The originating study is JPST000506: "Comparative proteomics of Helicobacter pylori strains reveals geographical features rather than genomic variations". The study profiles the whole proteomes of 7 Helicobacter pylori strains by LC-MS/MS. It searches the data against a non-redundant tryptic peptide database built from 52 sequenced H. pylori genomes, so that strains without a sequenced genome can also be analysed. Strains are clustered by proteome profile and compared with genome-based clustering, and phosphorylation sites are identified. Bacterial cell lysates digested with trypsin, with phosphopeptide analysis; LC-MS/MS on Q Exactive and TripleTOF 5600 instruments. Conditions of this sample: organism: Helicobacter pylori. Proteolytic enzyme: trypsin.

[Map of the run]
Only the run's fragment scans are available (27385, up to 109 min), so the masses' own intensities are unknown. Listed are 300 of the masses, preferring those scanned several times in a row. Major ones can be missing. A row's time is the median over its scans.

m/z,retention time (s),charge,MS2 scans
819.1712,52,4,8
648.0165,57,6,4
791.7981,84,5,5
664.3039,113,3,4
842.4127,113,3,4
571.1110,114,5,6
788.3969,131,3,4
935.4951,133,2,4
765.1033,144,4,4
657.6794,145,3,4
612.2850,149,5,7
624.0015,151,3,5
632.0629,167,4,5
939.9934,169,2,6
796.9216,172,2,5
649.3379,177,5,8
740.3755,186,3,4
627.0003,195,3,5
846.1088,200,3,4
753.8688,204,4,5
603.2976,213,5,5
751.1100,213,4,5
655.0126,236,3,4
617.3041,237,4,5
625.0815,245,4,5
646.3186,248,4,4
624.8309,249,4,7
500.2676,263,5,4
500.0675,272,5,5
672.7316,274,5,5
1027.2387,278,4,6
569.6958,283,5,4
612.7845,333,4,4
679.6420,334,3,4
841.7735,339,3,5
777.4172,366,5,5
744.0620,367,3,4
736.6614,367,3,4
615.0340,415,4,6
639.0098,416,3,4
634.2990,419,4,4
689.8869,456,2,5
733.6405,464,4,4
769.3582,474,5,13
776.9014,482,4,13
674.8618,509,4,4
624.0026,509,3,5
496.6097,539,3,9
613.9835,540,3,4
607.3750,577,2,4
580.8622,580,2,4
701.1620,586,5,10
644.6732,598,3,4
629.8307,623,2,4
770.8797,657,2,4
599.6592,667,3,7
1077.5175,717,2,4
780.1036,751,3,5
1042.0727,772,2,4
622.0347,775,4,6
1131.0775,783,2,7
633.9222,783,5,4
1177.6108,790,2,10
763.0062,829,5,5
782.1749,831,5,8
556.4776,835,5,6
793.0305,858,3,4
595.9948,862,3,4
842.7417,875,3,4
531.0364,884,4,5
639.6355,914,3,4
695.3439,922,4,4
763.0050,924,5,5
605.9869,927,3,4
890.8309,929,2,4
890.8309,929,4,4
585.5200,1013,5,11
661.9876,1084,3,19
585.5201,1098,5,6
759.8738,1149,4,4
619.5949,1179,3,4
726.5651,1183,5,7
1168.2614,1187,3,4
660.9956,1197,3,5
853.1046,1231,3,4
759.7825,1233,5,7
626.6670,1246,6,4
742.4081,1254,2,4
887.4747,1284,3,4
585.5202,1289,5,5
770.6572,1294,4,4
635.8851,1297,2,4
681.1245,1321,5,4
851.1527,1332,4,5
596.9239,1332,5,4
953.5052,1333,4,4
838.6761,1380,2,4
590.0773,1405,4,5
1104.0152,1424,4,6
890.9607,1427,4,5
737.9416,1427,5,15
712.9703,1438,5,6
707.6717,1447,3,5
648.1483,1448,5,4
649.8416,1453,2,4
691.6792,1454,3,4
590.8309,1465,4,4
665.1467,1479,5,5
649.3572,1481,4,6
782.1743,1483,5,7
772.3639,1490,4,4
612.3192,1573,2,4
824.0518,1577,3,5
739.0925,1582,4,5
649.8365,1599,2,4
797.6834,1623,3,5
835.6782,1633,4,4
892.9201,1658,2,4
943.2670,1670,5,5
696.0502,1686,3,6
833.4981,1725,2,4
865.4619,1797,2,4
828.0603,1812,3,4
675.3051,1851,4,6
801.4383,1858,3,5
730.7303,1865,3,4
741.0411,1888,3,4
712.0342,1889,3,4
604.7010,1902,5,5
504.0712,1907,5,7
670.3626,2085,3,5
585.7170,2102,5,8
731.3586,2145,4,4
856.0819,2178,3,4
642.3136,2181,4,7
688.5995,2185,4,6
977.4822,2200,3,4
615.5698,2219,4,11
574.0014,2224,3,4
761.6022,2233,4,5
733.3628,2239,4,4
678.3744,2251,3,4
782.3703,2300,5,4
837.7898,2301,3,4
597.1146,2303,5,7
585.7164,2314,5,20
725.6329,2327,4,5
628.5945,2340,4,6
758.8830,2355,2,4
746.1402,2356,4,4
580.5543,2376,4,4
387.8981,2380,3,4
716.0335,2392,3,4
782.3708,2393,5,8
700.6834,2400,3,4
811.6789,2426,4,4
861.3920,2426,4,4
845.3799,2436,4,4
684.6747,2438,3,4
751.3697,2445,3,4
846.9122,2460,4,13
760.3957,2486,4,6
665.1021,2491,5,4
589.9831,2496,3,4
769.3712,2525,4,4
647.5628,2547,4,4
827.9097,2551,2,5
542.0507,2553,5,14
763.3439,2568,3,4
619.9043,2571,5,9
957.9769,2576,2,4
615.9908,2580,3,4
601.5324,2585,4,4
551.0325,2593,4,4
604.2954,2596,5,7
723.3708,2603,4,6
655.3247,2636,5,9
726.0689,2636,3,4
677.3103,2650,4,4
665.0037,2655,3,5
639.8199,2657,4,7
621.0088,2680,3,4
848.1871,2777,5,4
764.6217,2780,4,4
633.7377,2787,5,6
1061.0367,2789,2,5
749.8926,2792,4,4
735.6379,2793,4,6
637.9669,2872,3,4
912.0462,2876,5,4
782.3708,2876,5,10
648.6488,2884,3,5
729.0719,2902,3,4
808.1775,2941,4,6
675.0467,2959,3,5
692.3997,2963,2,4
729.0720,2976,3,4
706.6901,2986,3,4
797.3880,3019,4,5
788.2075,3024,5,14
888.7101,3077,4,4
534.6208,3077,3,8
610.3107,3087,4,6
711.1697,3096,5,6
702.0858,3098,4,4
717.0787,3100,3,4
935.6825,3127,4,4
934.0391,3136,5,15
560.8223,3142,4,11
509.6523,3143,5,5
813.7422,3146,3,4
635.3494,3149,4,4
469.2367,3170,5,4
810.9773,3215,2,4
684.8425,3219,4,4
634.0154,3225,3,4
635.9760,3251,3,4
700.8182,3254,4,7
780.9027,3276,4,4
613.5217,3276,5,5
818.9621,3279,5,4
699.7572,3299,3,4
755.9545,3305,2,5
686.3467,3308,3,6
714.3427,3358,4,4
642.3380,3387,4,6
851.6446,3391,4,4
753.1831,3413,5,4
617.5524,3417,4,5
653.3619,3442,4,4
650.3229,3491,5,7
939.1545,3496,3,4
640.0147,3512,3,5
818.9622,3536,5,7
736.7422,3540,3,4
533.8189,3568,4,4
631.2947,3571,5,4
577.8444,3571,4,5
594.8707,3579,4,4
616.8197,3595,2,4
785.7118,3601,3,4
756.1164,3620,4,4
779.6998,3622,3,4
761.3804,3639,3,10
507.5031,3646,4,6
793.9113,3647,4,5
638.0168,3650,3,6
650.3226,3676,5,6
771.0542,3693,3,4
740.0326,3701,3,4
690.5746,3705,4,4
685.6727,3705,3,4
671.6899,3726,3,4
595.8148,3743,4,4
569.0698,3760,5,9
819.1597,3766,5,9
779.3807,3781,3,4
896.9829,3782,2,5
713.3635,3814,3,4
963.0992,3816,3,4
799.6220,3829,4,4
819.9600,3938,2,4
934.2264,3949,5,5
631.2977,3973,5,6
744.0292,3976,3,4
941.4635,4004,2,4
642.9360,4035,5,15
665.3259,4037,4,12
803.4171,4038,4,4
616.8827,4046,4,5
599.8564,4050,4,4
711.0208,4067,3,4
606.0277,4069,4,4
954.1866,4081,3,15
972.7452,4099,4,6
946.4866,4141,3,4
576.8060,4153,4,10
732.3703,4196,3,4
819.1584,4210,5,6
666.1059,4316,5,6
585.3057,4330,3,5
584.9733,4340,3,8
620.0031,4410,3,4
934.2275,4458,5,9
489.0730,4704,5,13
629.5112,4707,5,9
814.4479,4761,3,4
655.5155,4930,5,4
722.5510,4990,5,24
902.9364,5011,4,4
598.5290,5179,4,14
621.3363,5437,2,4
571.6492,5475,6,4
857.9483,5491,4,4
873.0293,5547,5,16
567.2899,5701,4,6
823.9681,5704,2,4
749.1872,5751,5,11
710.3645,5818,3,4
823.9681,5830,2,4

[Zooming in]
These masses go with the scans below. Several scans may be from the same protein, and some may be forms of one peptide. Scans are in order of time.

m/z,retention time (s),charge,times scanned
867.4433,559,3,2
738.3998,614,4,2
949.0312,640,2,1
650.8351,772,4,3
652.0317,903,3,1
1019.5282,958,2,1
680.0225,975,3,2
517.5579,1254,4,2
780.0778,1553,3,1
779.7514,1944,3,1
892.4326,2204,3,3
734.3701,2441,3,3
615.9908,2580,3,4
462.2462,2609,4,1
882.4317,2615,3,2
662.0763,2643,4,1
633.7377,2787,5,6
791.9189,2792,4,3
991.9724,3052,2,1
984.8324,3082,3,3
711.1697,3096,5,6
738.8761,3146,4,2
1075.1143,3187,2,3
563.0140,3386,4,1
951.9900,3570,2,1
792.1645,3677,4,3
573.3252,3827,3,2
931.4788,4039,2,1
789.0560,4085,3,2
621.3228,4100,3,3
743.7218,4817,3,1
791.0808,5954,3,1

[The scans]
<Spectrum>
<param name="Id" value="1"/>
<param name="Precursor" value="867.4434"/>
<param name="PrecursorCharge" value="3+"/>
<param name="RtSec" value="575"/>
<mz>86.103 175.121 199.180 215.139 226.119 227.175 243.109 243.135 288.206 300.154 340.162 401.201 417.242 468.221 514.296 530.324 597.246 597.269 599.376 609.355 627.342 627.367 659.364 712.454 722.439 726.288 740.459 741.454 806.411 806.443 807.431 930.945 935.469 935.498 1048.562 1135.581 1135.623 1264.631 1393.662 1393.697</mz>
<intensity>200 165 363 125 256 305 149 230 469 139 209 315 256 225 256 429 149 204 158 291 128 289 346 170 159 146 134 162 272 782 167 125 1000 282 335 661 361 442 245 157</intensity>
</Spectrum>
Assignments: 175.121 (y1+) | 288.206 (y2+) | 417.242 (y3+) | 530.324 (y4+) | 659.364 (y5+) | 806.443 (y6+) | 935.469 (y7+) | 1048.562 (y8+) | 1135.581 (y9+) | 1264.631 (y10+) | 1393.697 (y11+) | 930.945 (y15++) | 227.175 (b2+) | 627.367 (b6+) | 740.459 (b7+) | 609.355 (b6-H2O+) | 722.439 (b7-H2O+) | 199.180 (a2+) | 599.376 (a6+) | 712.454 (a7+) | 215.139 (int(LT)) | 300.154 (int(GEL)) | 340.162 (int(PQN)) | 401.201 (int(LTGE))
Candidates:
  LLLTGELPQNQEESLEFELELR	99%
Protein: Citrate synthase (F7218_03340, A0A7K1NZP7)

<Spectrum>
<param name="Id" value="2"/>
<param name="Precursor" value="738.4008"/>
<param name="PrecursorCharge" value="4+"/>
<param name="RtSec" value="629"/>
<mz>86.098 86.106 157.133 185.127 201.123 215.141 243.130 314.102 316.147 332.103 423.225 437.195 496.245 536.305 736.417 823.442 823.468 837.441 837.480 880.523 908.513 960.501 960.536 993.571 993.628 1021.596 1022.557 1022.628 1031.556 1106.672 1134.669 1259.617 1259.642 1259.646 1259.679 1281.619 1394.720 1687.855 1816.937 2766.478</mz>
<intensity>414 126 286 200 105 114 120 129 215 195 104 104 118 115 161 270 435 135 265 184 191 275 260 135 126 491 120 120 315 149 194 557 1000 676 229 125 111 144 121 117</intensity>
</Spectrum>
Assignments: 423.225 (y3+) | 536.305 (y4+) | 736.417 (y6+) | 823.468 (y7+) | 960.536 (y8+) | 1031.556 (y9+) | 1259.646 (y11+) | 1687.855 (y15+) | 1816.937 (y16+) | 2766.478 (y24+) | 185.127 (b2+) | 908.513 (b8+) | 1021.596 (b9+) | 1134.669 (b10+) | 837.480 (b15-H2O++) | 157.133 (a2+) | 880.523 (a8+) | 201.123 (int(SI)) | 243.130 (int(LE)) | 316.147 (int(SDL)) | 437.195 (int(PMAH)) | 86.098 (imm L/I)
Candidates:
  ALEEVRPILIESDLLPMAHSSILFTR	90%
Protein: Polyribonucleotide nucleotidyltransferase (pnp, O25812)

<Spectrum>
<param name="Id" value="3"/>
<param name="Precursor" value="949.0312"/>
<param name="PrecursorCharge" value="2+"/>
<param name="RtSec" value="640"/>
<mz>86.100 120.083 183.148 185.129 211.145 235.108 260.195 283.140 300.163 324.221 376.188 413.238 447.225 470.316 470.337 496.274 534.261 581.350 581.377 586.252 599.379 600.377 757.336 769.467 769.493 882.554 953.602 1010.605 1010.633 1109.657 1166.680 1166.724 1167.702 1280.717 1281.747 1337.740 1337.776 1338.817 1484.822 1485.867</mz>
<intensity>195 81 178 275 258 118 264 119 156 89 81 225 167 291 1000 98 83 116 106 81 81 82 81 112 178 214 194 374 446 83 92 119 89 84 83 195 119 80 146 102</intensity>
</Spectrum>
Assignments: 260.195 (y2+) | 470.337 (y4+) | 599.379 (y5+) | 769.493 (y7+) | 882.554 (y8+) | 953.602 (y9+) | 1010.633 (y10+) | 1166.724 (y12+) | 1337.776 (y14+) | 1484.822 (y15+) | 185.129 (b2+) | 413.238 (b4+) | 581.377 (y5-H2O+) | 1280.717 (b14-H2O+) | 183.148 (int(PI-CO)) | 211.145 (int(PI)) | 376.188 (int(LDF)) | 447.225 (int(ALDF)) | 120.083 (imm F)
Candidates:
  IALDFGNGVGALGLEPILK	99%
Protein: Phospho-sugar mutase (BB451_06570, A0AB73QKW8)

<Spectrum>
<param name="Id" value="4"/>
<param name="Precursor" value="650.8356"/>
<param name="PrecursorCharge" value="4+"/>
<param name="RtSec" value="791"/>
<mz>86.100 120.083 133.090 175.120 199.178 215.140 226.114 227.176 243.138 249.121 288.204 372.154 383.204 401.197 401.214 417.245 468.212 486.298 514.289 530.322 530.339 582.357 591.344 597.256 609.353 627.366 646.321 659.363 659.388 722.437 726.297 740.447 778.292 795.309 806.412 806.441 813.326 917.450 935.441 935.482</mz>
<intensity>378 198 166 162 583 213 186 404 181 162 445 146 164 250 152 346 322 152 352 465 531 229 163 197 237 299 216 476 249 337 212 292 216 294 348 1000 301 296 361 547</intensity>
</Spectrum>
Same neutral mass as scan 1, at another charge, but 4 min later. Shared peaks include that scan's b7+, y1+, y2+, y3+, y4+, y5+, y6+ and y7+.
Assignments: 175.120 (y1+) | 288.204 (y2+) | 417.245 (y3+) | 530.322 (y4+) | 659.363 (y5+) | 806.441 (y6+) | 935.482 (y7+) | 227.176 (b2+) | 627.366 (b6+) | 740.447 (b7+) | 609.353 (b6-H2O+) | 722.437 (b7-H2O+) | 199.178 (a2+) | 215.140 (int(LT)) | 120.083 (imm F)
Candidates:
  LLLTGELPQNQEESLEFELELR	90%
Protein: Citrate synthase (F7218_03340, A0A7K1NZP7)

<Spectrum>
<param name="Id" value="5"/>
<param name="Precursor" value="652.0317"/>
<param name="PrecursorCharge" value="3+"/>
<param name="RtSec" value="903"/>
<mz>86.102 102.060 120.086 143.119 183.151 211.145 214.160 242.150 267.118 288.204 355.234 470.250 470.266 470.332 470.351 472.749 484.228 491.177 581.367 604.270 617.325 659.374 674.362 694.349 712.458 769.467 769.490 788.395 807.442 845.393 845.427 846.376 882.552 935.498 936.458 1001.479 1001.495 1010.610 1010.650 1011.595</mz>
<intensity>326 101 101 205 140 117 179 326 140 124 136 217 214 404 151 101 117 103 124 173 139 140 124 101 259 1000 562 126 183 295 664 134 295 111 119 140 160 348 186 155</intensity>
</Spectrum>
Compared with scan 3, the neutral mass is about 57.03 Da heavier. Recurring here: that scan's y4+, y7+, y8+ and y10+. Moved by the same mass: that scan's b2+ to 242.150, b4+ to 470.266.
Assignments: 470.332 (y4+) | 712.458 (y6+) | 769.490 (y7+) | 882.552 (y8+) | 1010.610 (y10+) | 242.150 (b2+) | 355.234 (b3+) | 470.266 (b4+) | 617.325 (b5+) | 674.362 (b6+) | 788.395 (b7+) | 845.427 (b8+) | 1001.495 (b10+) | 581.367 (y5-H2O+) | 143.119 (a1+) | 183.151 (int(PI-CO)) | 211.145 (int(PI))
Candidates:
  [Carbamidomethyl]-IALDFGNGVGALGLEPILK	75%
Protein: Phospho-sugar mutase (BB451_06570, A0AB73QKW8), if the peptide is right

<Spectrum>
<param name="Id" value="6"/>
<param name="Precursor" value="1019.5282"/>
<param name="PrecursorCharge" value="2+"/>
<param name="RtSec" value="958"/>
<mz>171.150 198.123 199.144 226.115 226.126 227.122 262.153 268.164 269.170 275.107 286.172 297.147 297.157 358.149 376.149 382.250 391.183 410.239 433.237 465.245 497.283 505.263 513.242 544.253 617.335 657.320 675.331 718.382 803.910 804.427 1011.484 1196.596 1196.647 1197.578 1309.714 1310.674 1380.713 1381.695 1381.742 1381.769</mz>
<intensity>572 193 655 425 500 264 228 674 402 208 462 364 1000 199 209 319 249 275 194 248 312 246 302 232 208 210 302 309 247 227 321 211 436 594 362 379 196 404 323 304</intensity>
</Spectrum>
Assignments: 391.183 (y3+) | 617.335 (y5+) | 718.382 (y6+) | 1196.596 (y10+) | 1309.714 (y11+) | 1380.713 (y12+) | 199.144 (b2+) | 286.172 (b3+) | 433.237 (b4+) | 268.164 (b3-H2O+) | 171.150 (a2+) | 410.239 (int(PQAL))
Candidates:
  VVSFPQALSVEYTLLEDK	90%
Protein: a variant or close relative of KH domain-containing protein (EC518_06515, A0A293SL68)

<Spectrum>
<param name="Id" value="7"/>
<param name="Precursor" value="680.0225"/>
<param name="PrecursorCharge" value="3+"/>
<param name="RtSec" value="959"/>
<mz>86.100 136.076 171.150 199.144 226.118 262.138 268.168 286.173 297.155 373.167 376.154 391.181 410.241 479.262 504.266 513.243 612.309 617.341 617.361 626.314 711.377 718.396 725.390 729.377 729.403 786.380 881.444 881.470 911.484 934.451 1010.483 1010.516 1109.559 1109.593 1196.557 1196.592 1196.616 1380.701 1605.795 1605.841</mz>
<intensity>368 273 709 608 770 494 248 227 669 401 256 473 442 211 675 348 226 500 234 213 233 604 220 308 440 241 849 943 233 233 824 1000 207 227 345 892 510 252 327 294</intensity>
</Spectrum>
Same neutral mass as scan 6, in a different charge state and at about the same time. Shared peaks include scan 6's b2+, b3+, y3+, y5+, y6+, y10+ and y12+.
Assignments: 262.138 (y2+) | 391.181 (y3+) | 504.266 (y4+) | 617.341 (y5+) | 718.396 (y6+) | 881.470 (y7+) | 1010.516 (y8+) | 1109.559 (y9+) | 1196.616 (y10+) | 1380.701 (y12+) | 1605.841 (y14+) | 199.144 (b2+) | 286.173 (b3+) | 729.403 (b7+) | 373.167 (y3-H2O+) | 268.168 (b3-H2O+) | 711.377 (b7-H2O+) | 911.484 (b9-H2O+) | 171.150 (a2+) | 226.118 (int(PQ)) | 297.155 (int(PQA)) | 410.241 (int(PQAL)) | 136.076 (imm Y)
Candidates:
  VVSFPQALSVEYTLLEDK	99%
Protein: a variant or close relative of KH domain-containing protein (EC518_06515, A0A293SL68)

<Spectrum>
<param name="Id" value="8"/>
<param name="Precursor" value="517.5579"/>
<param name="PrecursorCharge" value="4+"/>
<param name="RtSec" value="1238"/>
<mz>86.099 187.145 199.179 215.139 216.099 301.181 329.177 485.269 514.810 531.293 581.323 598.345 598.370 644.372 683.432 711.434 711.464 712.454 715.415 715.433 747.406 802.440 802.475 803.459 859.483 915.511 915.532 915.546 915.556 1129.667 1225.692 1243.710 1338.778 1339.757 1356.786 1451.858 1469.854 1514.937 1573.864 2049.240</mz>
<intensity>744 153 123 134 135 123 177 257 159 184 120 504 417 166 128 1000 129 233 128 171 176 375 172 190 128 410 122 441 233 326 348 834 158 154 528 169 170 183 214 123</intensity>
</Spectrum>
Assignments: 531.293 (y4+) | 644.372 (y5+) | 715.415 (y6+) | 802.440 (y7+) | 915.532 (y8+) | 514.810 (y9++) | 1129.667 (y10+) | 1243.710 (y11+) | 1356.786 (y12+) | 1469.854 (y13+) | 485.269 (b4+) | 598.345 (b5+) | 711.434 (b6+) | 1225.692 (y11-H2O+) | 1338.778 (y12-H2O+) | 1339.757 (y12-NH3+) | 1451.858 (y13-H2O+) | 581.323 (b5-NH3+) | 215.139 (int(TI)) | 329.177 (int(LNT)) | 86.099 (imm L/I)
Candidates:
  KLNEIILNTILSALNNRK	99%
Protein: Ferrochelatase (B0X69_00045, A0A4Y4XAY9)

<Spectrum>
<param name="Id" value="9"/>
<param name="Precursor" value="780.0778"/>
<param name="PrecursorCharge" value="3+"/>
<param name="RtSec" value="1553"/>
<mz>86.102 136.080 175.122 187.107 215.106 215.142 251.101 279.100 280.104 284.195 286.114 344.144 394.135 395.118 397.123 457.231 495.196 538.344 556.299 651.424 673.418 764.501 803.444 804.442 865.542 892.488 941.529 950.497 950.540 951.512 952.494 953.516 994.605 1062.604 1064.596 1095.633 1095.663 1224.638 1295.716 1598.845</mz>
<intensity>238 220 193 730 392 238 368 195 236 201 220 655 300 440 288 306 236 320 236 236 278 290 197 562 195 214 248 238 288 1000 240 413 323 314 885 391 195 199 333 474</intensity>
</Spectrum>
Assignments: 175.122 (y1+) | 538.344 (y4+) | 651.424 (y5+) | 764.501 (y6+) | 994.605 (y8+) | 1095.663 (y9+) | 1295.716 (y11+) | 1598.845 (y14+) | 941.529 (y17++) | 215.106 (b2+) | 344.144 (b3+) | 457.231 (b4+) | 556.299 (b5+) | 187.107 (a2+) | 284.195 (int(IVA))
Candidates:
  DVEIVAIN[Deamidated]STAETETLLHLIR	95%
Protein: a variant or close relative of Glyceraldehyde-3-phosphate dehydrogenase (AA973_06115, A0A1A9HC52)

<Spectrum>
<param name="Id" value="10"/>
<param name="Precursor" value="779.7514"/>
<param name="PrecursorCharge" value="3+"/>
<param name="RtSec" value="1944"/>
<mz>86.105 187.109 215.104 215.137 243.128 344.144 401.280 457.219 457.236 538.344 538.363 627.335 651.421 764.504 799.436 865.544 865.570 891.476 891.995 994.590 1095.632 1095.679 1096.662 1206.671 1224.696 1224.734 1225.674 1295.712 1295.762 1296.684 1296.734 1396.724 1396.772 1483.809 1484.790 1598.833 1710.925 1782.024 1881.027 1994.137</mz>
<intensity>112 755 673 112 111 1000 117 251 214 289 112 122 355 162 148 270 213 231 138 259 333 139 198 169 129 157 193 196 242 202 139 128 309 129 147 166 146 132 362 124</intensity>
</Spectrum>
Against scan 9, this peptide measures about 0.98 Da lighter. Recurring here: that scan's b2+, b3+, b4+, y4+, y5+, y6+, y8+ and y11+.
Assignments: 401.280 (y3+) | 538.344 (y4+) | 651.421 (y5+) | 764.504 (y6+) | 865.570 (y7+) | 994.590 (y8+) | 1095.632 (y9+) | 1224.696 (y10+) | 1295.712 (y11+) | 1396.772 (y12+) | 1483.809 (y13+) | 799.436 (y14++) | 1710.925 (y15+) | 891.476 (y16++) | 1881.027 (y17+) | 1994.137 (y18+) | 215.104 (b2+) | 344.144 (b3+) | 457.236 (b4+) | 627.335 (b6+) | 1206.671 (y10-H2O+) | 187.109 (a2+) | 215.137 (int(TL))
Candidates:
  DVEIVAINSTAETETLLHLIR	99%
Protein: a variant or close relative of Glyceraldehyde-3-phosphate dehydrogenase (AA973_06115, A0A1A9HC52)

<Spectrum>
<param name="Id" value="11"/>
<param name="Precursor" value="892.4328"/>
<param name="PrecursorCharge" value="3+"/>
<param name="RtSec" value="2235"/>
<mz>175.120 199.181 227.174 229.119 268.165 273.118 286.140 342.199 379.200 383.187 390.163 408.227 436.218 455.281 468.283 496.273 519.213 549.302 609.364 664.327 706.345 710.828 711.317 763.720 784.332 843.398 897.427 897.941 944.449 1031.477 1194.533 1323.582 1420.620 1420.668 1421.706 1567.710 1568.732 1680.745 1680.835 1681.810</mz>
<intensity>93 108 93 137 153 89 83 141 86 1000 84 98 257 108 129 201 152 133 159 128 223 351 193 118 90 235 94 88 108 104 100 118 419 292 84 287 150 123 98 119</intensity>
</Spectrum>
Assignments: no ion series assigned
Candidates: none found

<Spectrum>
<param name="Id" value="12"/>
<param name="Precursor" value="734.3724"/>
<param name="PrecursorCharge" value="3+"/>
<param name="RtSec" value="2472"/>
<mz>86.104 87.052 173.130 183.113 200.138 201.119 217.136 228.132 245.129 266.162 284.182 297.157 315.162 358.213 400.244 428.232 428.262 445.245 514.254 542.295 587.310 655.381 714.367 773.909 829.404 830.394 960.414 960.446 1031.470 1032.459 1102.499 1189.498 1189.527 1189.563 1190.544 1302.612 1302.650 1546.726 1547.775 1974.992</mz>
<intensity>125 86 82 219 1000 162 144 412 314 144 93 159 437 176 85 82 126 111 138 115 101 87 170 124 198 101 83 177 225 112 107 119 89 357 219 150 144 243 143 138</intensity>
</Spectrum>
Assignments: 514.254 (y4+) | 714.367 (y6+) | 829.404 (y7+) | 960.446 (y8+) | 1031.470 (y9+) | 1102.499 (y10+) | 1189.563 (y11+) | 1302.650 (y12+) | 1546.726 (y14+) | 228.132 (b2+) | 315.162 (b3+) | 542.295 (b5+) | 655.381 (b6+) | 297.157 (b3-H2O+) | 200.138 (a2+) | 587.310 (int(PFISAA))
Candidates:
  NISLNIPFISAAMDTVTEHK	99%
Protein: a variant or close relative of Inosine-5'-monophosphate dehydrogenase (guaB, P56088)

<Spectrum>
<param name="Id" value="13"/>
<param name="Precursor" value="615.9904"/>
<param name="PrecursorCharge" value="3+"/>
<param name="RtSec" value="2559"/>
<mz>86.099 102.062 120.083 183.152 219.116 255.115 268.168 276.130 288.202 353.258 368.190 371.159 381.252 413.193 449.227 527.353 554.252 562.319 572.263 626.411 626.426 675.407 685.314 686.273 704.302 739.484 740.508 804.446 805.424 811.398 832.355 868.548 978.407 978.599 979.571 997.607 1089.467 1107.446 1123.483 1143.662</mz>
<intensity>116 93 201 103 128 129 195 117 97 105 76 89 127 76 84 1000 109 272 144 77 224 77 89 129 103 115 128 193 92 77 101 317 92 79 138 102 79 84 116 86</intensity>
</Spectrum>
Assignments: 527.353 (y5+) | 626.426 (y6+) | 868.548 (y8+) | 1143.662 (y10+) | 572.263 (b6+) | 978.599 (y9-H2O+) | 979.571 (y9-NH3+) | 368.190 (b4-H2O+) | 554.252 (b6-H2O+) | 686.273 (b7-NH3+) | 832.355 (b8-H2O+) | 1089.467 (b10-H2O+) | 86.099 (imm L/I) | 120.083 (imm F)
Candidates:
  NASIGEMFQELVPIGIK	90%
Protein: Phosphoenolpyruvate synthase (ppsA, P56070)

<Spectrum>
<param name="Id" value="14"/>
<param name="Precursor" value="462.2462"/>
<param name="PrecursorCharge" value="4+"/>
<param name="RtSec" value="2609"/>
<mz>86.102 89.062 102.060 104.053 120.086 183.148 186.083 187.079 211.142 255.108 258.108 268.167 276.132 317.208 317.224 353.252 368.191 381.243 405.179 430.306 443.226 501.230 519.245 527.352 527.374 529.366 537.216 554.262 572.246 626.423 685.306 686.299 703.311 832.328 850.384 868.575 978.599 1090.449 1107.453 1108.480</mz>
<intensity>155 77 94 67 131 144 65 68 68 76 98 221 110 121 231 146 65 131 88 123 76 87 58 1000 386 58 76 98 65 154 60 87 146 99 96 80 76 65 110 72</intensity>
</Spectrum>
Assignments: 317.224 (y3+) | 430.306 (y4+) | 527.352 (y5+) | 626.423 (y6+) | 443.226 (b5+) | 703.311 (b7+) | 850.384 (b8+) | 978.599 (y9-H2O+) | 255.108 (b3-H2O+) | 368.191 (b4-H2O+) | 554.262 (b6-H2O+) | 685.306 (b7-H2O+) | 1090.449 (b10-NH3+) | 258.108 (int(QE)) | 268.167 (int(PIG)) | 405.179 (int(FQE)) | 104.053 (imm M)
Candidates:
  NASIGEMFQELVPIGIK	90%
Protein: Phosphoenolpyruvate synthase (ppsA, P56070)

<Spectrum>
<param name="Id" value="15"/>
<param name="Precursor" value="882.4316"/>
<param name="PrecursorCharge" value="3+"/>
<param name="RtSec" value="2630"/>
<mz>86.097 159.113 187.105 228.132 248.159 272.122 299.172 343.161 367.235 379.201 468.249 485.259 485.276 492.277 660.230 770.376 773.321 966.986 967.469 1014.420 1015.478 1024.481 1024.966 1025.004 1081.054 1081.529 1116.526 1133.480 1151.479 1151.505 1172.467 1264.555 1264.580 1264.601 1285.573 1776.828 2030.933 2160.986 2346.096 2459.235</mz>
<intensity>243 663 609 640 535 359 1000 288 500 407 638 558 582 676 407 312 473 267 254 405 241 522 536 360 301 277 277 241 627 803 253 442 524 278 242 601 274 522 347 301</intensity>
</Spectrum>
Assignments: 248.159 (y2+) | 379.201 (y3+) | 492.277 (y4+) | 770.376 (y6+) | 1014.420 (y8+) | 1151.505 (y9+) | 1264.580 (y10+) | 1776.828 (y15+) | 966.986 (y17++) | 1024.481 (y18++) | 1116.526 (y20++) | 2346.096 (y21+) | 2459.235 (y22+) | 187.105 (b2+) | 485.276 (b5+) | 1133.480 (y9-H2O+) | 2030.933 (y18-NH3+) | 1015.478 (y18-H2O++) | 468.249 (b5-NH3+) | 159.113 (a2+) | 228.132 (int(LN)) | 272.122 (int(DGV)) | 299.172 (int(LNA)) | 343.161 (int(IND)) | 86.097 (imm L/I)
Candidates:
  SVLNAIDGVINDGIIHDEYDIMTK	99%
Protein: Restriction endonuclease (RGC63_06625, A0AAW9KDU4)

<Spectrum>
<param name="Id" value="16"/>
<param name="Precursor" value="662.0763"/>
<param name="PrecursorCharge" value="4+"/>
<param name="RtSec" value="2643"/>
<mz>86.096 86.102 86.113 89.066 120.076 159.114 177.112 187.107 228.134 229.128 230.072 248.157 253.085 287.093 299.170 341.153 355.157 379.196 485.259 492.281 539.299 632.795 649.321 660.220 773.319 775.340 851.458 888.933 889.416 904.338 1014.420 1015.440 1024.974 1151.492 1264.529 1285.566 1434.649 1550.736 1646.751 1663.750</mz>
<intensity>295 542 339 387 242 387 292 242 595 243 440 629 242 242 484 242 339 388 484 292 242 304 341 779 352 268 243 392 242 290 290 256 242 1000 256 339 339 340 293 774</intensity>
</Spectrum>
The same neutral mass as scan 15, in a different charge state and at about the same time. The peaks in common include scan 15's b2+, y2+, y3+, y4+, y8+ and y9+.
Assignments: 248.157 (y2+) | 379.196 (y3+) | 492.281 (y4+) | 1014.420 (y8+) | 1151.492 (y9+) | 632.795 (y10++) | 1663.750 (y14+) | 888.933 (y15++) | 187.107 (b2+) | 485.259 (b5+) | 1646.751 (y14-NH3+) | 851.458 (b9-H2O+) | 159.114 (a2+) | 299.170 (int(LNA)) | 86.096 (imm L/I)
Candidates:
  SVLNAIDGVINDGIIHDEYDIMTK	90%
Protein: Restriction endonuclease (RGC63_06625, A0AAW9KDU4)

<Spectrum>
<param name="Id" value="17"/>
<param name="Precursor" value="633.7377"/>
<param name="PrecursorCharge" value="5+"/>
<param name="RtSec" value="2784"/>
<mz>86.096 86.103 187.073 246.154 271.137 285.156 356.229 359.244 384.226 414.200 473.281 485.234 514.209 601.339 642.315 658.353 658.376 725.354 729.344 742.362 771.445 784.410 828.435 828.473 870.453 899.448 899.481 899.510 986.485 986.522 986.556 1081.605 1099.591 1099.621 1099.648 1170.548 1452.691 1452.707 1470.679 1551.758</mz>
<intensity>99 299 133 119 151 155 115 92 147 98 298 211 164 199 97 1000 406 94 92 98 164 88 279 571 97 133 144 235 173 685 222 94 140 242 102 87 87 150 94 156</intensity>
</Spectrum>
Assignments: 246.154 (y2+) | 359.244 (y3+) | 473.281 (y4+) | 601.339 (y5+) | 658.353 (y6+) | 771.445 (y7+) | 828.473 (y8+) | 899.510 (y9+) | 986.522 (y10+) | 1099.621 (y11+) | 1099.591 (y22++) | 187.073 (b2+) | 414.200 (b4+) | 485.234 (b5+) | 742.362 (b8+) | 870.453 (b9+) | 1470.679 (b15+) | 1081.605 (y11-H2O+) | 725.354 (b8-NH3+) | 1452.691 (b15-H2O+) | 1551.758 (b16-H2O+) | 271.137 (int(GNV)) | 285.156 (int(LGN)) | 384.226 (int(LGNV)) | 514.209 (int(PSDVD)) | 86.096 (imm L/I)
Candidates:
  DALNASGLKPSDVDSVILGNVLSAGLGQNIAR	99%
Protein: a variant or close relative of Acetyl-CoA C-acetyltransferase (HGK51_03365, A0ABD7CD11)

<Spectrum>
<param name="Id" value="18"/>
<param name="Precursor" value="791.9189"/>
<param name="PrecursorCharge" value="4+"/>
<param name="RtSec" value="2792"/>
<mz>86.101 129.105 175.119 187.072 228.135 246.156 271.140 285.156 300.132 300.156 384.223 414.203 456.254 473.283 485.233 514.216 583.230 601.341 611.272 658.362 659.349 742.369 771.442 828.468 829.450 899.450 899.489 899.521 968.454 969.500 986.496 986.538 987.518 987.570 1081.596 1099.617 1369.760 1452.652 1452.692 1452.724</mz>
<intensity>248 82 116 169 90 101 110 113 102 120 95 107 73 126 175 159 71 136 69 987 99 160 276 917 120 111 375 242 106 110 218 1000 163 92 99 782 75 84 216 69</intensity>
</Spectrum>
Same neutral mass as scan 17, in a different charge state and at about the same time. Shared peaks include scan 17's y4+, y5+, y6+, y7+, y8+, y9+, y10+ and y11+.
Assignments: 175.119 (y1+) | 246.156 (y2+) | 473.283 (y4+) | 601.341 (y5+) | 658.362 (y6+) | 771.442 (y7+) | 828.468 (y8+) | 899.521 (y9+) | 986.538 (y10+) | 1099.617 (y11+) | 1369.760 (y14+) | 187.072 (b2+) | 300.156 (b3+) | 414.203 (b4+) | 485.233 (b5+) | 742.369 (b8+) | 456.254 (y4-NH3+) | 969.500 (y10-NH3+) | 1081.596 (y11-H2O+) | 611.272 (b7-H2O+) | 1452.692 (b15-H2O+) | 228.135 (int(LN)) | 271.140 (int(GNV)) | 285.156 (int(LGN)) | 300.132 (int(GQN)) | 384.223 (int(LGNV)) | 514.216 (int(PSDVD))
Candidates:
  DALNASGLKPSDVDSVILGNVLSAGLGQNIAR	99%
Protein: a variant or close relative of Acetyl-CoA C-acetyltransferase (HGK51_03365, A0ABD7CD11)

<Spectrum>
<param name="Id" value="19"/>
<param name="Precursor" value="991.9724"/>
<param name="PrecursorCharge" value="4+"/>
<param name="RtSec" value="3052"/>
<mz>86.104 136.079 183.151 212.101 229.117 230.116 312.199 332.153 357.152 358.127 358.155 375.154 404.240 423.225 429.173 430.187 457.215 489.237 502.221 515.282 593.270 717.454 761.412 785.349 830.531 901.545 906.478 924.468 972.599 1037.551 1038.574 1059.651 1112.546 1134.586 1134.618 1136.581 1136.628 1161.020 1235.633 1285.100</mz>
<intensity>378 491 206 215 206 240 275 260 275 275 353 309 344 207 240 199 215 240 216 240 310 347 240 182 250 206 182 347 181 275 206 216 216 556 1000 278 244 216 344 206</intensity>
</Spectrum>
Assignments: 761.412 (y7+) | 924.468 (y8+) | 1037.551 (y9+) | 1134.618 (y10+) | 1235.633 (y11+) | 212.101 (b2+) | 593.270 (b5+) | 1112.546 (b19++) | 515.282 (y5-H2O+) | 357.152 (b3-H2O+) | 429.173 (b4-NH3+) | 489.237 (int(PLYD))
Candidates:
  NPYAFFQN[Deamidated]HTQAHIEPTILDLDYTPLYDLESGIK	35%
  NPYAFFQNHTQ[Deamidated]AHIEPTILDLDYTPLYDLESGIK	10%
  NPYAFFQ[Deamidated]NHTQAHIEPTILDLDYTPLYDLESGIK	10%
The doubt is over which residue is modified.
Protein: ADP-glyceromanno-heptose 6-epimerase (rfaD, A0A7K1P1J5), if the peptide is right

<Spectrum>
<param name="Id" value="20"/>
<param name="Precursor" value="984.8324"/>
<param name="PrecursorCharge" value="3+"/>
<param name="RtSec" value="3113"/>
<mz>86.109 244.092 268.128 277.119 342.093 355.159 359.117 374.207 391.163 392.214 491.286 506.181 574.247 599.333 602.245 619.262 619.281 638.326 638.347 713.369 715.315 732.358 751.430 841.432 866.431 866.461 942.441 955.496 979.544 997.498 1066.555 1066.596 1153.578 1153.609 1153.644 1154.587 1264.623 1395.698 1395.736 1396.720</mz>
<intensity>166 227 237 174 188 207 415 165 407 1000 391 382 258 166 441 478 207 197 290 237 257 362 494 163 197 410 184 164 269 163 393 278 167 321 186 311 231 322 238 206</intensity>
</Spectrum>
Assignments: 392.214 (y4+) | 491.286 (y5+) | 638.347 (y6+) | 751.430 (y7+) | 866.461 (y8+) | 979.544 (y9+) | 1066.596 (y10+) | 1153.609 (y11+) | 1395.698 (y13+) | 619.281 (b5+) | 732.358 (b6+) | 374.207 (y4-H2O+) | 1264.623 (y12-NH3+) | 602.245 (b5-NH3+) | 942.441 (b8-NH3+) | 244.092 (int(NE)) | 277.119 (int(EF)) | 359.117 (int(DNE)) | 391.163 (int(NEF))
Candidates:
  IDNEFIINPSTSLLNQSSLDLFVSGTK	90%
Protein: a variant or close relative of Polyribonucleotide nucleotidyltransferase (pnp, O25812)

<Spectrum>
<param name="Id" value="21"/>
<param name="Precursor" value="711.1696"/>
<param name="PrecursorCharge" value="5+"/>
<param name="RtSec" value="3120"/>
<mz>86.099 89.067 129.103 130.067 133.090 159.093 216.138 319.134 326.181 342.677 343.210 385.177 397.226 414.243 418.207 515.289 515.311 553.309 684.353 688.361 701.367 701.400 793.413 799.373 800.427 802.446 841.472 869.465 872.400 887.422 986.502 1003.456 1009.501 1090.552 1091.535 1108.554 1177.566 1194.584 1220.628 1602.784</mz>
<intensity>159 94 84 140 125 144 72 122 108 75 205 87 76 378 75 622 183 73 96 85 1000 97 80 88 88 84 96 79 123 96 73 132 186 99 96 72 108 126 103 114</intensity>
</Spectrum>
Assignments: 343.210 (y3+) | 414.243 (y4+) | 515.289 (y5+) | 701.367 (y6+) | 1108.554 (b11+) | 326.181 (y3-NH3+) | 342.677 (y6-NH3++) | 1090.552 (b11-H2O+) | 1177.566 (b12-H2O+) | 684.353 (int(PSKEEL)) | 159.093 (imm W)
Candidates:
  ESVSVAHVEAVSKLPSKEELMGMLLSVWTAPAR	60%
Protein: Large ribosomal subunit protein uL10 (rplJ, P56036), if the peptide is right

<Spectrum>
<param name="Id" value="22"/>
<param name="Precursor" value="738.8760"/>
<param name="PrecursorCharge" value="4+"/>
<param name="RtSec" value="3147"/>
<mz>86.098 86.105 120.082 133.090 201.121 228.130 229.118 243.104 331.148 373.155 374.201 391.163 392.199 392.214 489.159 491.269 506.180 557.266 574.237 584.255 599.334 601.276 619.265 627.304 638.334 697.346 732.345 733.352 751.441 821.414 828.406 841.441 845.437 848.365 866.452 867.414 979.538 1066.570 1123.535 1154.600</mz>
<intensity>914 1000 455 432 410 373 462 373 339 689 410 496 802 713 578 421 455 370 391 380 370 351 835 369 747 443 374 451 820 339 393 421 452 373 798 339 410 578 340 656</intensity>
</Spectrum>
The same neutral mass as scan 20, at another charge. Recurring here: that scan's b5+, b6+, y4+, y6+, y7+, y8+ and y9+.
Assignments: 392.214 (y4+) | 638.334 (y6+) | 751.441 (y7+) | 866.452 (y8+) | 979.538 (y9+) | 1066.570 (y10+) | 229.118 (b2+) | 619.265 (b5+) | 732.345 (b6+) | 845.437 (b7+) | 374.201 (y4-H2O+) | 828.406 (b7-NH3+) | 201.121 (a2+) | 599.334 (int(PSTSLL)) | 86.098 (imm L/I) | 120.082 (imm F)
Candidates:
  IDNEFIINPSTSLLNQSSLDLFVSGTK	90%
Protein: a variant or close relative of Polyribonucleotide nucleotidyltransferase (pnp, O25812)

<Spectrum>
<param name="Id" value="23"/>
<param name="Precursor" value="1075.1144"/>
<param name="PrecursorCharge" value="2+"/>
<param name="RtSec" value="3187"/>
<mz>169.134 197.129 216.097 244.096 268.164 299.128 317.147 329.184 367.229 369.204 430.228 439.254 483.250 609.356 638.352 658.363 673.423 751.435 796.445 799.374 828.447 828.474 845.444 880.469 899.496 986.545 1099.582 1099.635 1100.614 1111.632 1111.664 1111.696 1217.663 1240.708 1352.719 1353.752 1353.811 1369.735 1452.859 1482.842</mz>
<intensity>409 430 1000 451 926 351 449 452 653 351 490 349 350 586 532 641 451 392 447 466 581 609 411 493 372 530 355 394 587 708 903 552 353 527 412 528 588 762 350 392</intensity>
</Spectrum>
Assignments: 673.423 (y7+) | 1111.664 (y11+) | 1240.708 (y12+) | 1353.811 (y13+) | 1452.859 (y14+) | 216.097 (b3+) | 329.184 (b4+) | 430.228 (b5+) | 796.445 (b9+) | 268.164 (int(PVA)) | 367.229 (int(PVAV)) | 439.254 (int(VLEP)) | 609.356 (int(PVAVLE))
Candidates:
  SGAITPVAVLEPVEIAGAIITK	90%
Protein: a variant or close relative of DNA ligase (ligA, O25336)

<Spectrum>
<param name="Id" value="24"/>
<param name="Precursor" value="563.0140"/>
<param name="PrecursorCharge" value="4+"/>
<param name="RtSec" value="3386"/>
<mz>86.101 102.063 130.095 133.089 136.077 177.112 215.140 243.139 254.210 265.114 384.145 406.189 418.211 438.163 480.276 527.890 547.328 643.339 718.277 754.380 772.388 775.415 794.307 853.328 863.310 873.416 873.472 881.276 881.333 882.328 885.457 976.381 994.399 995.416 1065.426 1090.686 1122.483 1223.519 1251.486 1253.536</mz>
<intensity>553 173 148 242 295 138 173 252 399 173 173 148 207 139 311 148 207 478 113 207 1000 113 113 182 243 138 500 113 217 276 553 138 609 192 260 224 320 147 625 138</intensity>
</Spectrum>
Assignments: 480.276 (y4+) | 643.339 (y5+) | 772.388 (y6+) | 885.457 (y7+) | 794.307 (b6+) | 881.333 (b7+) | 994.399 (b8+) | 1122.483 (b10+) | 754.380 (y6-H2O+) | 863.310 (b7-H2O+) | 976.381 (b8-H2O+) | 853.328 (a7+) | 136.077 (imm Y)
Candidates:
  DDERDYSIAGEILEYYGIK	90%
Protein: a variant or close relative of GTP cyclohydrolase-2 (ribA, O08315)

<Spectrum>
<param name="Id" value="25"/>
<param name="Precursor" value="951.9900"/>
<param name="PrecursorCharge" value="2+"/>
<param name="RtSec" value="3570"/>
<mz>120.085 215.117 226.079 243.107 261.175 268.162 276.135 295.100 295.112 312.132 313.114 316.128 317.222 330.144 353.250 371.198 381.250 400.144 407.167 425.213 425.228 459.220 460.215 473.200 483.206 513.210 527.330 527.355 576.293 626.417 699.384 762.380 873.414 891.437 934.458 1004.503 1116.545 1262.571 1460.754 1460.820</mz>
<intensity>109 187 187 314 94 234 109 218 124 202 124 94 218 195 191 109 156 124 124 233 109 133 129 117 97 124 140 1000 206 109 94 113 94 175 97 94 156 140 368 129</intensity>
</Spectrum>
Assignments: 317.222 (y3+) | 527.355 (y5+) | 626.417 (y6+) | 1460.754 (y13+) | 243.107 (b2+) | 330.144 (b3+) | 226.079 (b2-NH3+) | 312.132 (b3-H2O+) | 313.114 (b3-NH3+) | 425.213 (b4-H2O+) | 215.117 (a2+) | 276.135 (int(FQ)) | 381.250 (int(PIGI))
Candidates:
  [Carbamidomethyl]-NASIGEMFQELVPIGIK	35%
Protein: Phosphoenolpyruvate synthase (ppsA, P56070), if the peptide is right

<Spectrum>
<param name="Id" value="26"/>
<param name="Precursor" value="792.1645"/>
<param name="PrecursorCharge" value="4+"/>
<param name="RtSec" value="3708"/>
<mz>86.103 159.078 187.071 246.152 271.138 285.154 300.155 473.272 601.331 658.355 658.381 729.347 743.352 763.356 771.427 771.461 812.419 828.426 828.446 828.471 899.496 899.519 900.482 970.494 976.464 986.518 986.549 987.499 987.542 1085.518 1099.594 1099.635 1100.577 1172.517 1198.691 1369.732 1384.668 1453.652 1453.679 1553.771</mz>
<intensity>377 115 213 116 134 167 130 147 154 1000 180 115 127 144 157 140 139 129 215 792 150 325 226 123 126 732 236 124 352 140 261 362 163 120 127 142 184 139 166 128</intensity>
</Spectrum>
Relative to scan 17, the neutral mass is about 0.98 Da heavier. Recurring here: scan 17's y2+, y5+, y6+, y7+, y8+, y9+, y11+ and y22++. Shifted by that mass: scan 17's b8+ to 743.352.
Assignments: 246.152 (y2+) | 601.331 (y5+) | 658.355 (y6+) | 771.461 (y7+) | 828.471 (y8+) | 899.496 (y9+) | 986.549 (y10+) | 1099.635 (y11+) | 1198.691 (y12+) | 1369.732 (y14+) | 1099.594 (y22++) | 187.071 (b2+) | 300.155 (b3+) | 743.352 (b8+) | 1384.668 (b14+) | 1453.679 (b15-H2O+) | 159.078 (a2+) | 271.138 (int(GNV)) | 285.154 (int(LGN))
Candidates:
  DALN[Deamidated]ASGLKPSDVDSVILGNVLSAGLGQNIAR	80%
Protein: a variant or close relative of Acetyl-CoA C-acetyltransferase (HGK51_03365, A0ABD7CD11), if the peptide is right

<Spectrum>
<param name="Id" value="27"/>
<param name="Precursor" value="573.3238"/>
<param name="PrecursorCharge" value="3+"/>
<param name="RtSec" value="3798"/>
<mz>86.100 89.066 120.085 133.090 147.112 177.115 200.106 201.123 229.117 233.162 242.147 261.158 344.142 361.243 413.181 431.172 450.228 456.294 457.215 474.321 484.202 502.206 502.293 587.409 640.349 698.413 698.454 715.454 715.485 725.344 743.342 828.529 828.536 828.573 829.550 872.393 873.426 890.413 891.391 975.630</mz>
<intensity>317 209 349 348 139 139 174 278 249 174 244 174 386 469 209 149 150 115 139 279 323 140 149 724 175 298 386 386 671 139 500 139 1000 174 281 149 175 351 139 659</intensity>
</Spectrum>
Assignments: 147.112 (y1+) | 361.243 (y3+) | 474.321 (y4+) | 587.409 (y5+) | 715.485 (y6+) | 828.536 (y7+) | 975.630 (y8+) | 229.117 (b2+) | 344.142 (b3+) | 743.342 (b7+) | 890.413 (b8+) | 698.454 (y6-NH3+) | 725.344 (b7-H2O+) | 872.393 (b8-H2O+) | 201.123 (a2+) | 233.162 (int(FL-CO)) | 242.147 (int(LQ)) | 261.158 (int(FL)) | 431.172 (int(DDLS))
Candidates:
  IDDLSAQFLQIITLK	99%
Protein: Transcription-repair-coupling factor (mfd, A0A4Y4X1W8)

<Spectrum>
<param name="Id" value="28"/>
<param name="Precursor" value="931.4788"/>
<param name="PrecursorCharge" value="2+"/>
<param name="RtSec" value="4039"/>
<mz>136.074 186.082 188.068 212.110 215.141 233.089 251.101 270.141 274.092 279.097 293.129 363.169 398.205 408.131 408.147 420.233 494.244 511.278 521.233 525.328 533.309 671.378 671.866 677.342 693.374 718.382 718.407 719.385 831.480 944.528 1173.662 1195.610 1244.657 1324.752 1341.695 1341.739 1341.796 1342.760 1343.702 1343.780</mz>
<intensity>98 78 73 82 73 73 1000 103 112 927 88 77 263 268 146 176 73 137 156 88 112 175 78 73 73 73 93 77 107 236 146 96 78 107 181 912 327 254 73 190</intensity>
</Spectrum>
Assignments: 420.233 (y3+) | 533.309 (y4+) | 718.382 (y6+) | 831.480 (y7+) | 1173.662 (y10+) | 1341.739 (y12+) | 671.378 (y12++) | 279.097 (b2+) | 408.147 (b3+) | 521.233 (b4+) | 1324.752 (y12-NH3+) | 251.101 (a2+) | 398.205 (int(PATQ)) | 136.074 (imm Y)
Candidates:
  DYELPATQLLNALC[Carbamidomethyl]LK	99%
Protein: DNA translocase FtsK (F7218_01270, A0A7K1NYN7)

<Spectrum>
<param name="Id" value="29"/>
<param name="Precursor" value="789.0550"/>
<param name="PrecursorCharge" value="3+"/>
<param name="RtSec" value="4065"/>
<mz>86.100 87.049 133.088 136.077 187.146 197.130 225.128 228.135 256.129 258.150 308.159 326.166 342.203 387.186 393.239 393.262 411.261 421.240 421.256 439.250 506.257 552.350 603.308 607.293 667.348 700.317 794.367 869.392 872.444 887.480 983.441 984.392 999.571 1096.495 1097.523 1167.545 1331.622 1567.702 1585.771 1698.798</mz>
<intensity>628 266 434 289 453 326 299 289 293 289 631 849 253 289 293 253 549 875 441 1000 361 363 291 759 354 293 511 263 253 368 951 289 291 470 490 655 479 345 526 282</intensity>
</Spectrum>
Assignments: 607.293 (y5+) | 869.392 (y7+) | 983.441 (y8+) | 1096.495 (y9+) | 1167.545 (y10+) | 1698.798 (y15+) | 225.128 (b2+) | 326.166 (b3+) | 439.250 (b4+) | 552.350 (b5+) | 258.150 (y2-H2O+) | 387.186 (y3-H2O+) | 1567.702 (y14-H2O+) | 308.159 (b3-H2O+) | 421.240 (b4-H2O+) | 197.130 (a2+) | 411.261 (a4+) | 228.135 (int(LN)) | 256.129 (int(PGT)) | 342.203 (int(IID)) | 603.308 (int(PGTYAL)) | 136.077 (imm Y)
Candidates:
  [Gln->pyro-Glu]-QITIIDLPGTYALNDFTTEEK	99%
Protein: Ferrous iron transport protein B (feoB, A0A7K1P232)

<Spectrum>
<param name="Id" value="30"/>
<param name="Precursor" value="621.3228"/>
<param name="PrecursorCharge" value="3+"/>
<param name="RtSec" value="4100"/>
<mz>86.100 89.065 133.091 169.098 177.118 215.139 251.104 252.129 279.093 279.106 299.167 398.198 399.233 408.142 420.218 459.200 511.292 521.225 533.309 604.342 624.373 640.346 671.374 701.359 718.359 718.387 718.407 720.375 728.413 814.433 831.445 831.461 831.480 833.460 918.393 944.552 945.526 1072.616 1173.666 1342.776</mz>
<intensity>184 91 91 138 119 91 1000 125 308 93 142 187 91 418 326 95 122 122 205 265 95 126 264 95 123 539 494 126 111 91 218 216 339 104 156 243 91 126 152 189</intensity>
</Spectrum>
The same neutral mass as scan 28, at another charge. The peaks in common include that scan's b2+, b3+, b4+, y4+, y6+, y7+, y10+ and y12++.
Assignments: 420.218 (y3+) | 533.309 (y4+) | 604.342 (y5+) | 718.387 (y6+) | 831.480 (y7+) | 944.552 (y8+) | 1072.616 (y9+) | 1173.666 (y10+) | 671.374 (y12++) | 279.093 (b2+) | 408.142 (b3+) | 521.225 (b4+) | 701.359 (y6-NH3+) | 814.433 (y7-NH3+) | 251.104 (a2+) | 169.098 (int(PA)) | 299.167 (int(LNA)) | 459.200 (int(NALC[Carbamidomethyl])) | 624.373 (int(PATQLL))
Candidates:
  DYELPATQLLNALC[Carbamidomethyl]LK	99%
Protein: DNA translocase FtsK (F7218_01270, A0A7K1NYN7)

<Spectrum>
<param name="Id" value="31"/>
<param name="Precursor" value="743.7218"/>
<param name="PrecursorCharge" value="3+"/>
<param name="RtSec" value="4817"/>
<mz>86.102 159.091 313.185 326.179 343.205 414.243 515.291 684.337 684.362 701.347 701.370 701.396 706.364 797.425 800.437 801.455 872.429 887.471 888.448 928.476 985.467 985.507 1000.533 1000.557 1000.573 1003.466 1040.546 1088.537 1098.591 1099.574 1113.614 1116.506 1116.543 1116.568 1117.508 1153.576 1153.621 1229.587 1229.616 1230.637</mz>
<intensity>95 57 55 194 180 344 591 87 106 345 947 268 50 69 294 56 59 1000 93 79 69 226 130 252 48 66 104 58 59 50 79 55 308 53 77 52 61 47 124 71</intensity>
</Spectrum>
Assignments: 343.205 (y3+) | 414.243 (y4+) | 515.291 (y5+) | 701.370 (y6+) | 800.437 (y7+) | 887.471 (y8+) | 1000.557 (y9+) | 684.362 (b6+) | 797.425 (b7+) | 928.476 (b8+) | 985.507 (b9+) | 1116.543 (b10+) | 1229.616 (b11+) | 326.179 (y3-NH3+) | 684.337 (y6-NH3+) | 706.364 (b13-H2O++) | 1088.537 (a10+) | 313.185 (int(PSK)) | 159.091 (imm W)
Candidates:
  LPSKEELMGMLLSVWTAPAR	99%
Protein: Large ribosomal subunit protein uL10 (rplJ, P56036)

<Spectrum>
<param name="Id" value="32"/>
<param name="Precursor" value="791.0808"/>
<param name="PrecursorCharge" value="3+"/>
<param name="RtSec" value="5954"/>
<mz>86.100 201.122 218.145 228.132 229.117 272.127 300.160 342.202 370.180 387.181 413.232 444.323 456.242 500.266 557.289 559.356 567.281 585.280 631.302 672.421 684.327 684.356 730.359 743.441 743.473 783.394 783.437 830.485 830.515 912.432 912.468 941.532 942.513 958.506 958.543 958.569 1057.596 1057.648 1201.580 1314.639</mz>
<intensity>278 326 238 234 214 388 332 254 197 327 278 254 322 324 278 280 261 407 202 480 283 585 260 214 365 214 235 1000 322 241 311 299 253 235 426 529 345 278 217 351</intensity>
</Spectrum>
Assignments: 444.323 (y4+) | 559.356 (y5+) | 672.421 (y6+) | 743.473 (y7+) | 830.485 (y8+) | 958.569 (y9+) | 958.506 (y18++) | 272.127 (b3+) | 456.242 (b5+) | 585.280 (b6+) | 684.356 (b7+) | 783.437 (b8+) | 912.468 (b9+) | 1201.580 (b12+) | 1314.639 (b13+) | 201.122 (y2-NH3+) | 941.532 (y9-NH3+) | 567.281 (b6-H2O+) | 557.289 (a6+) | 229.117 (int(EV)) | 342.202 (int(IDL))
Candidates:
  N[Deamidated]GVLAEVVESSDLVQSAIDLIAK	98%
Protein: Aminopeptidase P family protein (HG562_02295, A0AAE7P767)

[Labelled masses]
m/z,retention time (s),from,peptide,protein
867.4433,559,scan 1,LLLTGELPQNQEESLEFELELR,Citrate synthase (A0A7K1NZP7)
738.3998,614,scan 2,ALEEVRPILIESDLLPMAHSSILFTR,pnp
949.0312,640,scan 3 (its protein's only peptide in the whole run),IALDFGNGVGALGLEPILK,Phospho-sugar mutase (A0AB73QKW8) (rests on one peptide)
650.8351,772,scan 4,LLLTGELPQNQEESLEFELELR,Citrate synthase (A0A7K1NZP7)
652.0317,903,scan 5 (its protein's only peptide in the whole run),[Carbamidomethyl]-IALDFGNGVGALGLEPILK (uncertain),"Phospho-sugar mutase (A0AB73QKW8), if the peptide is right (rests on one peptide)"
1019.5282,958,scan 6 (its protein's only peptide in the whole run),VVSFPQALSVEYTLLEDK,a variant or close relative of KH domain-containing protein (A0A293SL68) (rests on one peptide)
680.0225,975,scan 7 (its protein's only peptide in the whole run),VVSFPQALSVEYTLLEDK,a variant or close relative of KH domain-containing protein (A0A293SL68) (rests on one peptide)
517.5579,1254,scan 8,KLNEIILNTILSALNNRK,Ferrochelatase (A0A4Y4XAY9)
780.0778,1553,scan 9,DVEIVAIN[Deamidated]STAETETLLHLIR,a variant or close relative of Glyceraldehyde-3-phosphate dehydrogenase (A0A1A9HC52)
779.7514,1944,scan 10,DVEIVAINSTAETETLLHLIR,a variant or close relative of Glyceraldehyde-3-phosphate dehydrogenase (A0A1A9HC52)
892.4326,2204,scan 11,unknown,-
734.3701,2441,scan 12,NISLNIPFISAAMDTVTEHK,a variant or close relative of guaB
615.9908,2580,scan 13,NASIGEMFQELVPIGIK,ppsA
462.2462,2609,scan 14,NASIGEMFQELVPIGIK,ppsA
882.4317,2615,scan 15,SVLNAIDGVINDGIIHDEYDIMTK,Restriction endonuclease (A0AAW9KDU4)
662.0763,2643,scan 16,SVLNAIDGVINDGIIHDEYDIMTK,Restriction endonuclease (A0AAW9KDU4)
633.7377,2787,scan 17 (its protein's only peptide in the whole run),DALNASGLKPSDVDSVILGNVLSAGLGQNIAR,a variant or close relative of Acetyl-CoA C-acetyltransferase (A0ABD7CD11) (rests on one peptide)
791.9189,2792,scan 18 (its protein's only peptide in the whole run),DALNASGLKPSDVDSVILGNVLSAGLGQNIAR,a variant or close relative of Acetyl-CoA C-acetyltransferase (A0ABD7CD11) (rests on one peptide)
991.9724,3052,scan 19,NPYAFFQN[Deamidated]HTQAHIEPTILDLDYTPLYDLESGIK (only a guess),"rfaD, if the peptide is right"
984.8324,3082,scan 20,IDNEFIINPSTSLLNQSSLDLFVSGTK,a variant or close relative of pnp
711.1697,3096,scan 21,ESVSVAHVEAVSKLPSKEELMGMLLSVWTAPAR (uncertain),"rplJ, if the peptide is right"
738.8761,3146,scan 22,IDNEFIINPSTSLLNQSSLDLFVSGTK,a variant or close relative of pnp
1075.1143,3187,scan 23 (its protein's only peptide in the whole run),SGAITPVAVLEPVEIAGAIITK,a variant or close relative of ligA (rests on one peptide)
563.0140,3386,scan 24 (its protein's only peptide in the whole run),DDERDYSIAGEILEYYGIK,a variant or close relative of ribA (rests on one peptide)
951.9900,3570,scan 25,[Carbamidomethyl]-NASIGEMFQELVPIGIK (only a guess),"ppsA, if the peptide is right"
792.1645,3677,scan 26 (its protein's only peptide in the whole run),DALN[Deamidated]ASGLKPSDVDSVILGNVLSAGLGQNIAR (uncertain),"a variant or close relative of Acetyl-CoA C-acetyltransferase (A0ABD7CD11), if the peptide is right (rests on one peptide)"
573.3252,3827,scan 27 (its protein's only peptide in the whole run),IDDLSAQFLQIITLK,mfd (rests on one peptide)
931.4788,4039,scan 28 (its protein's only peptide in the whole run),DYELPATQLLNALC[Carbamidomethyl]LK,DNA translocase FtsK (A0A7K1NYN7) (rests on one peptide)
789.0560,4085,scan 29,[Gln->pyro-Glu]-QITIIDLPGTYALNDFTTEEK,feoB
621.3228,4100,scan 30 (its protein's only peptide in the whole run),DYELPATQLLNALC[Carbamidomethyl]LK,DNA translocase FtsK (A0A7K1NYN7) (rests on one peptide)
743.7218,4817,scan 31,LPSKEELMGMLLSVWTAPAR,rplJ
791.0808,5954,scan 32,N[Deamidated]GVLAEVVESSDLVQSAIDLIAK,Aminopeptidase P family protein (A0AAE7P767)

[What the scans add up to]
- Scans 2, 20 and 22: 2 peptides of Polyribonucleotide nucleotidyltransferase (pnp, O25812) or of its close relatives.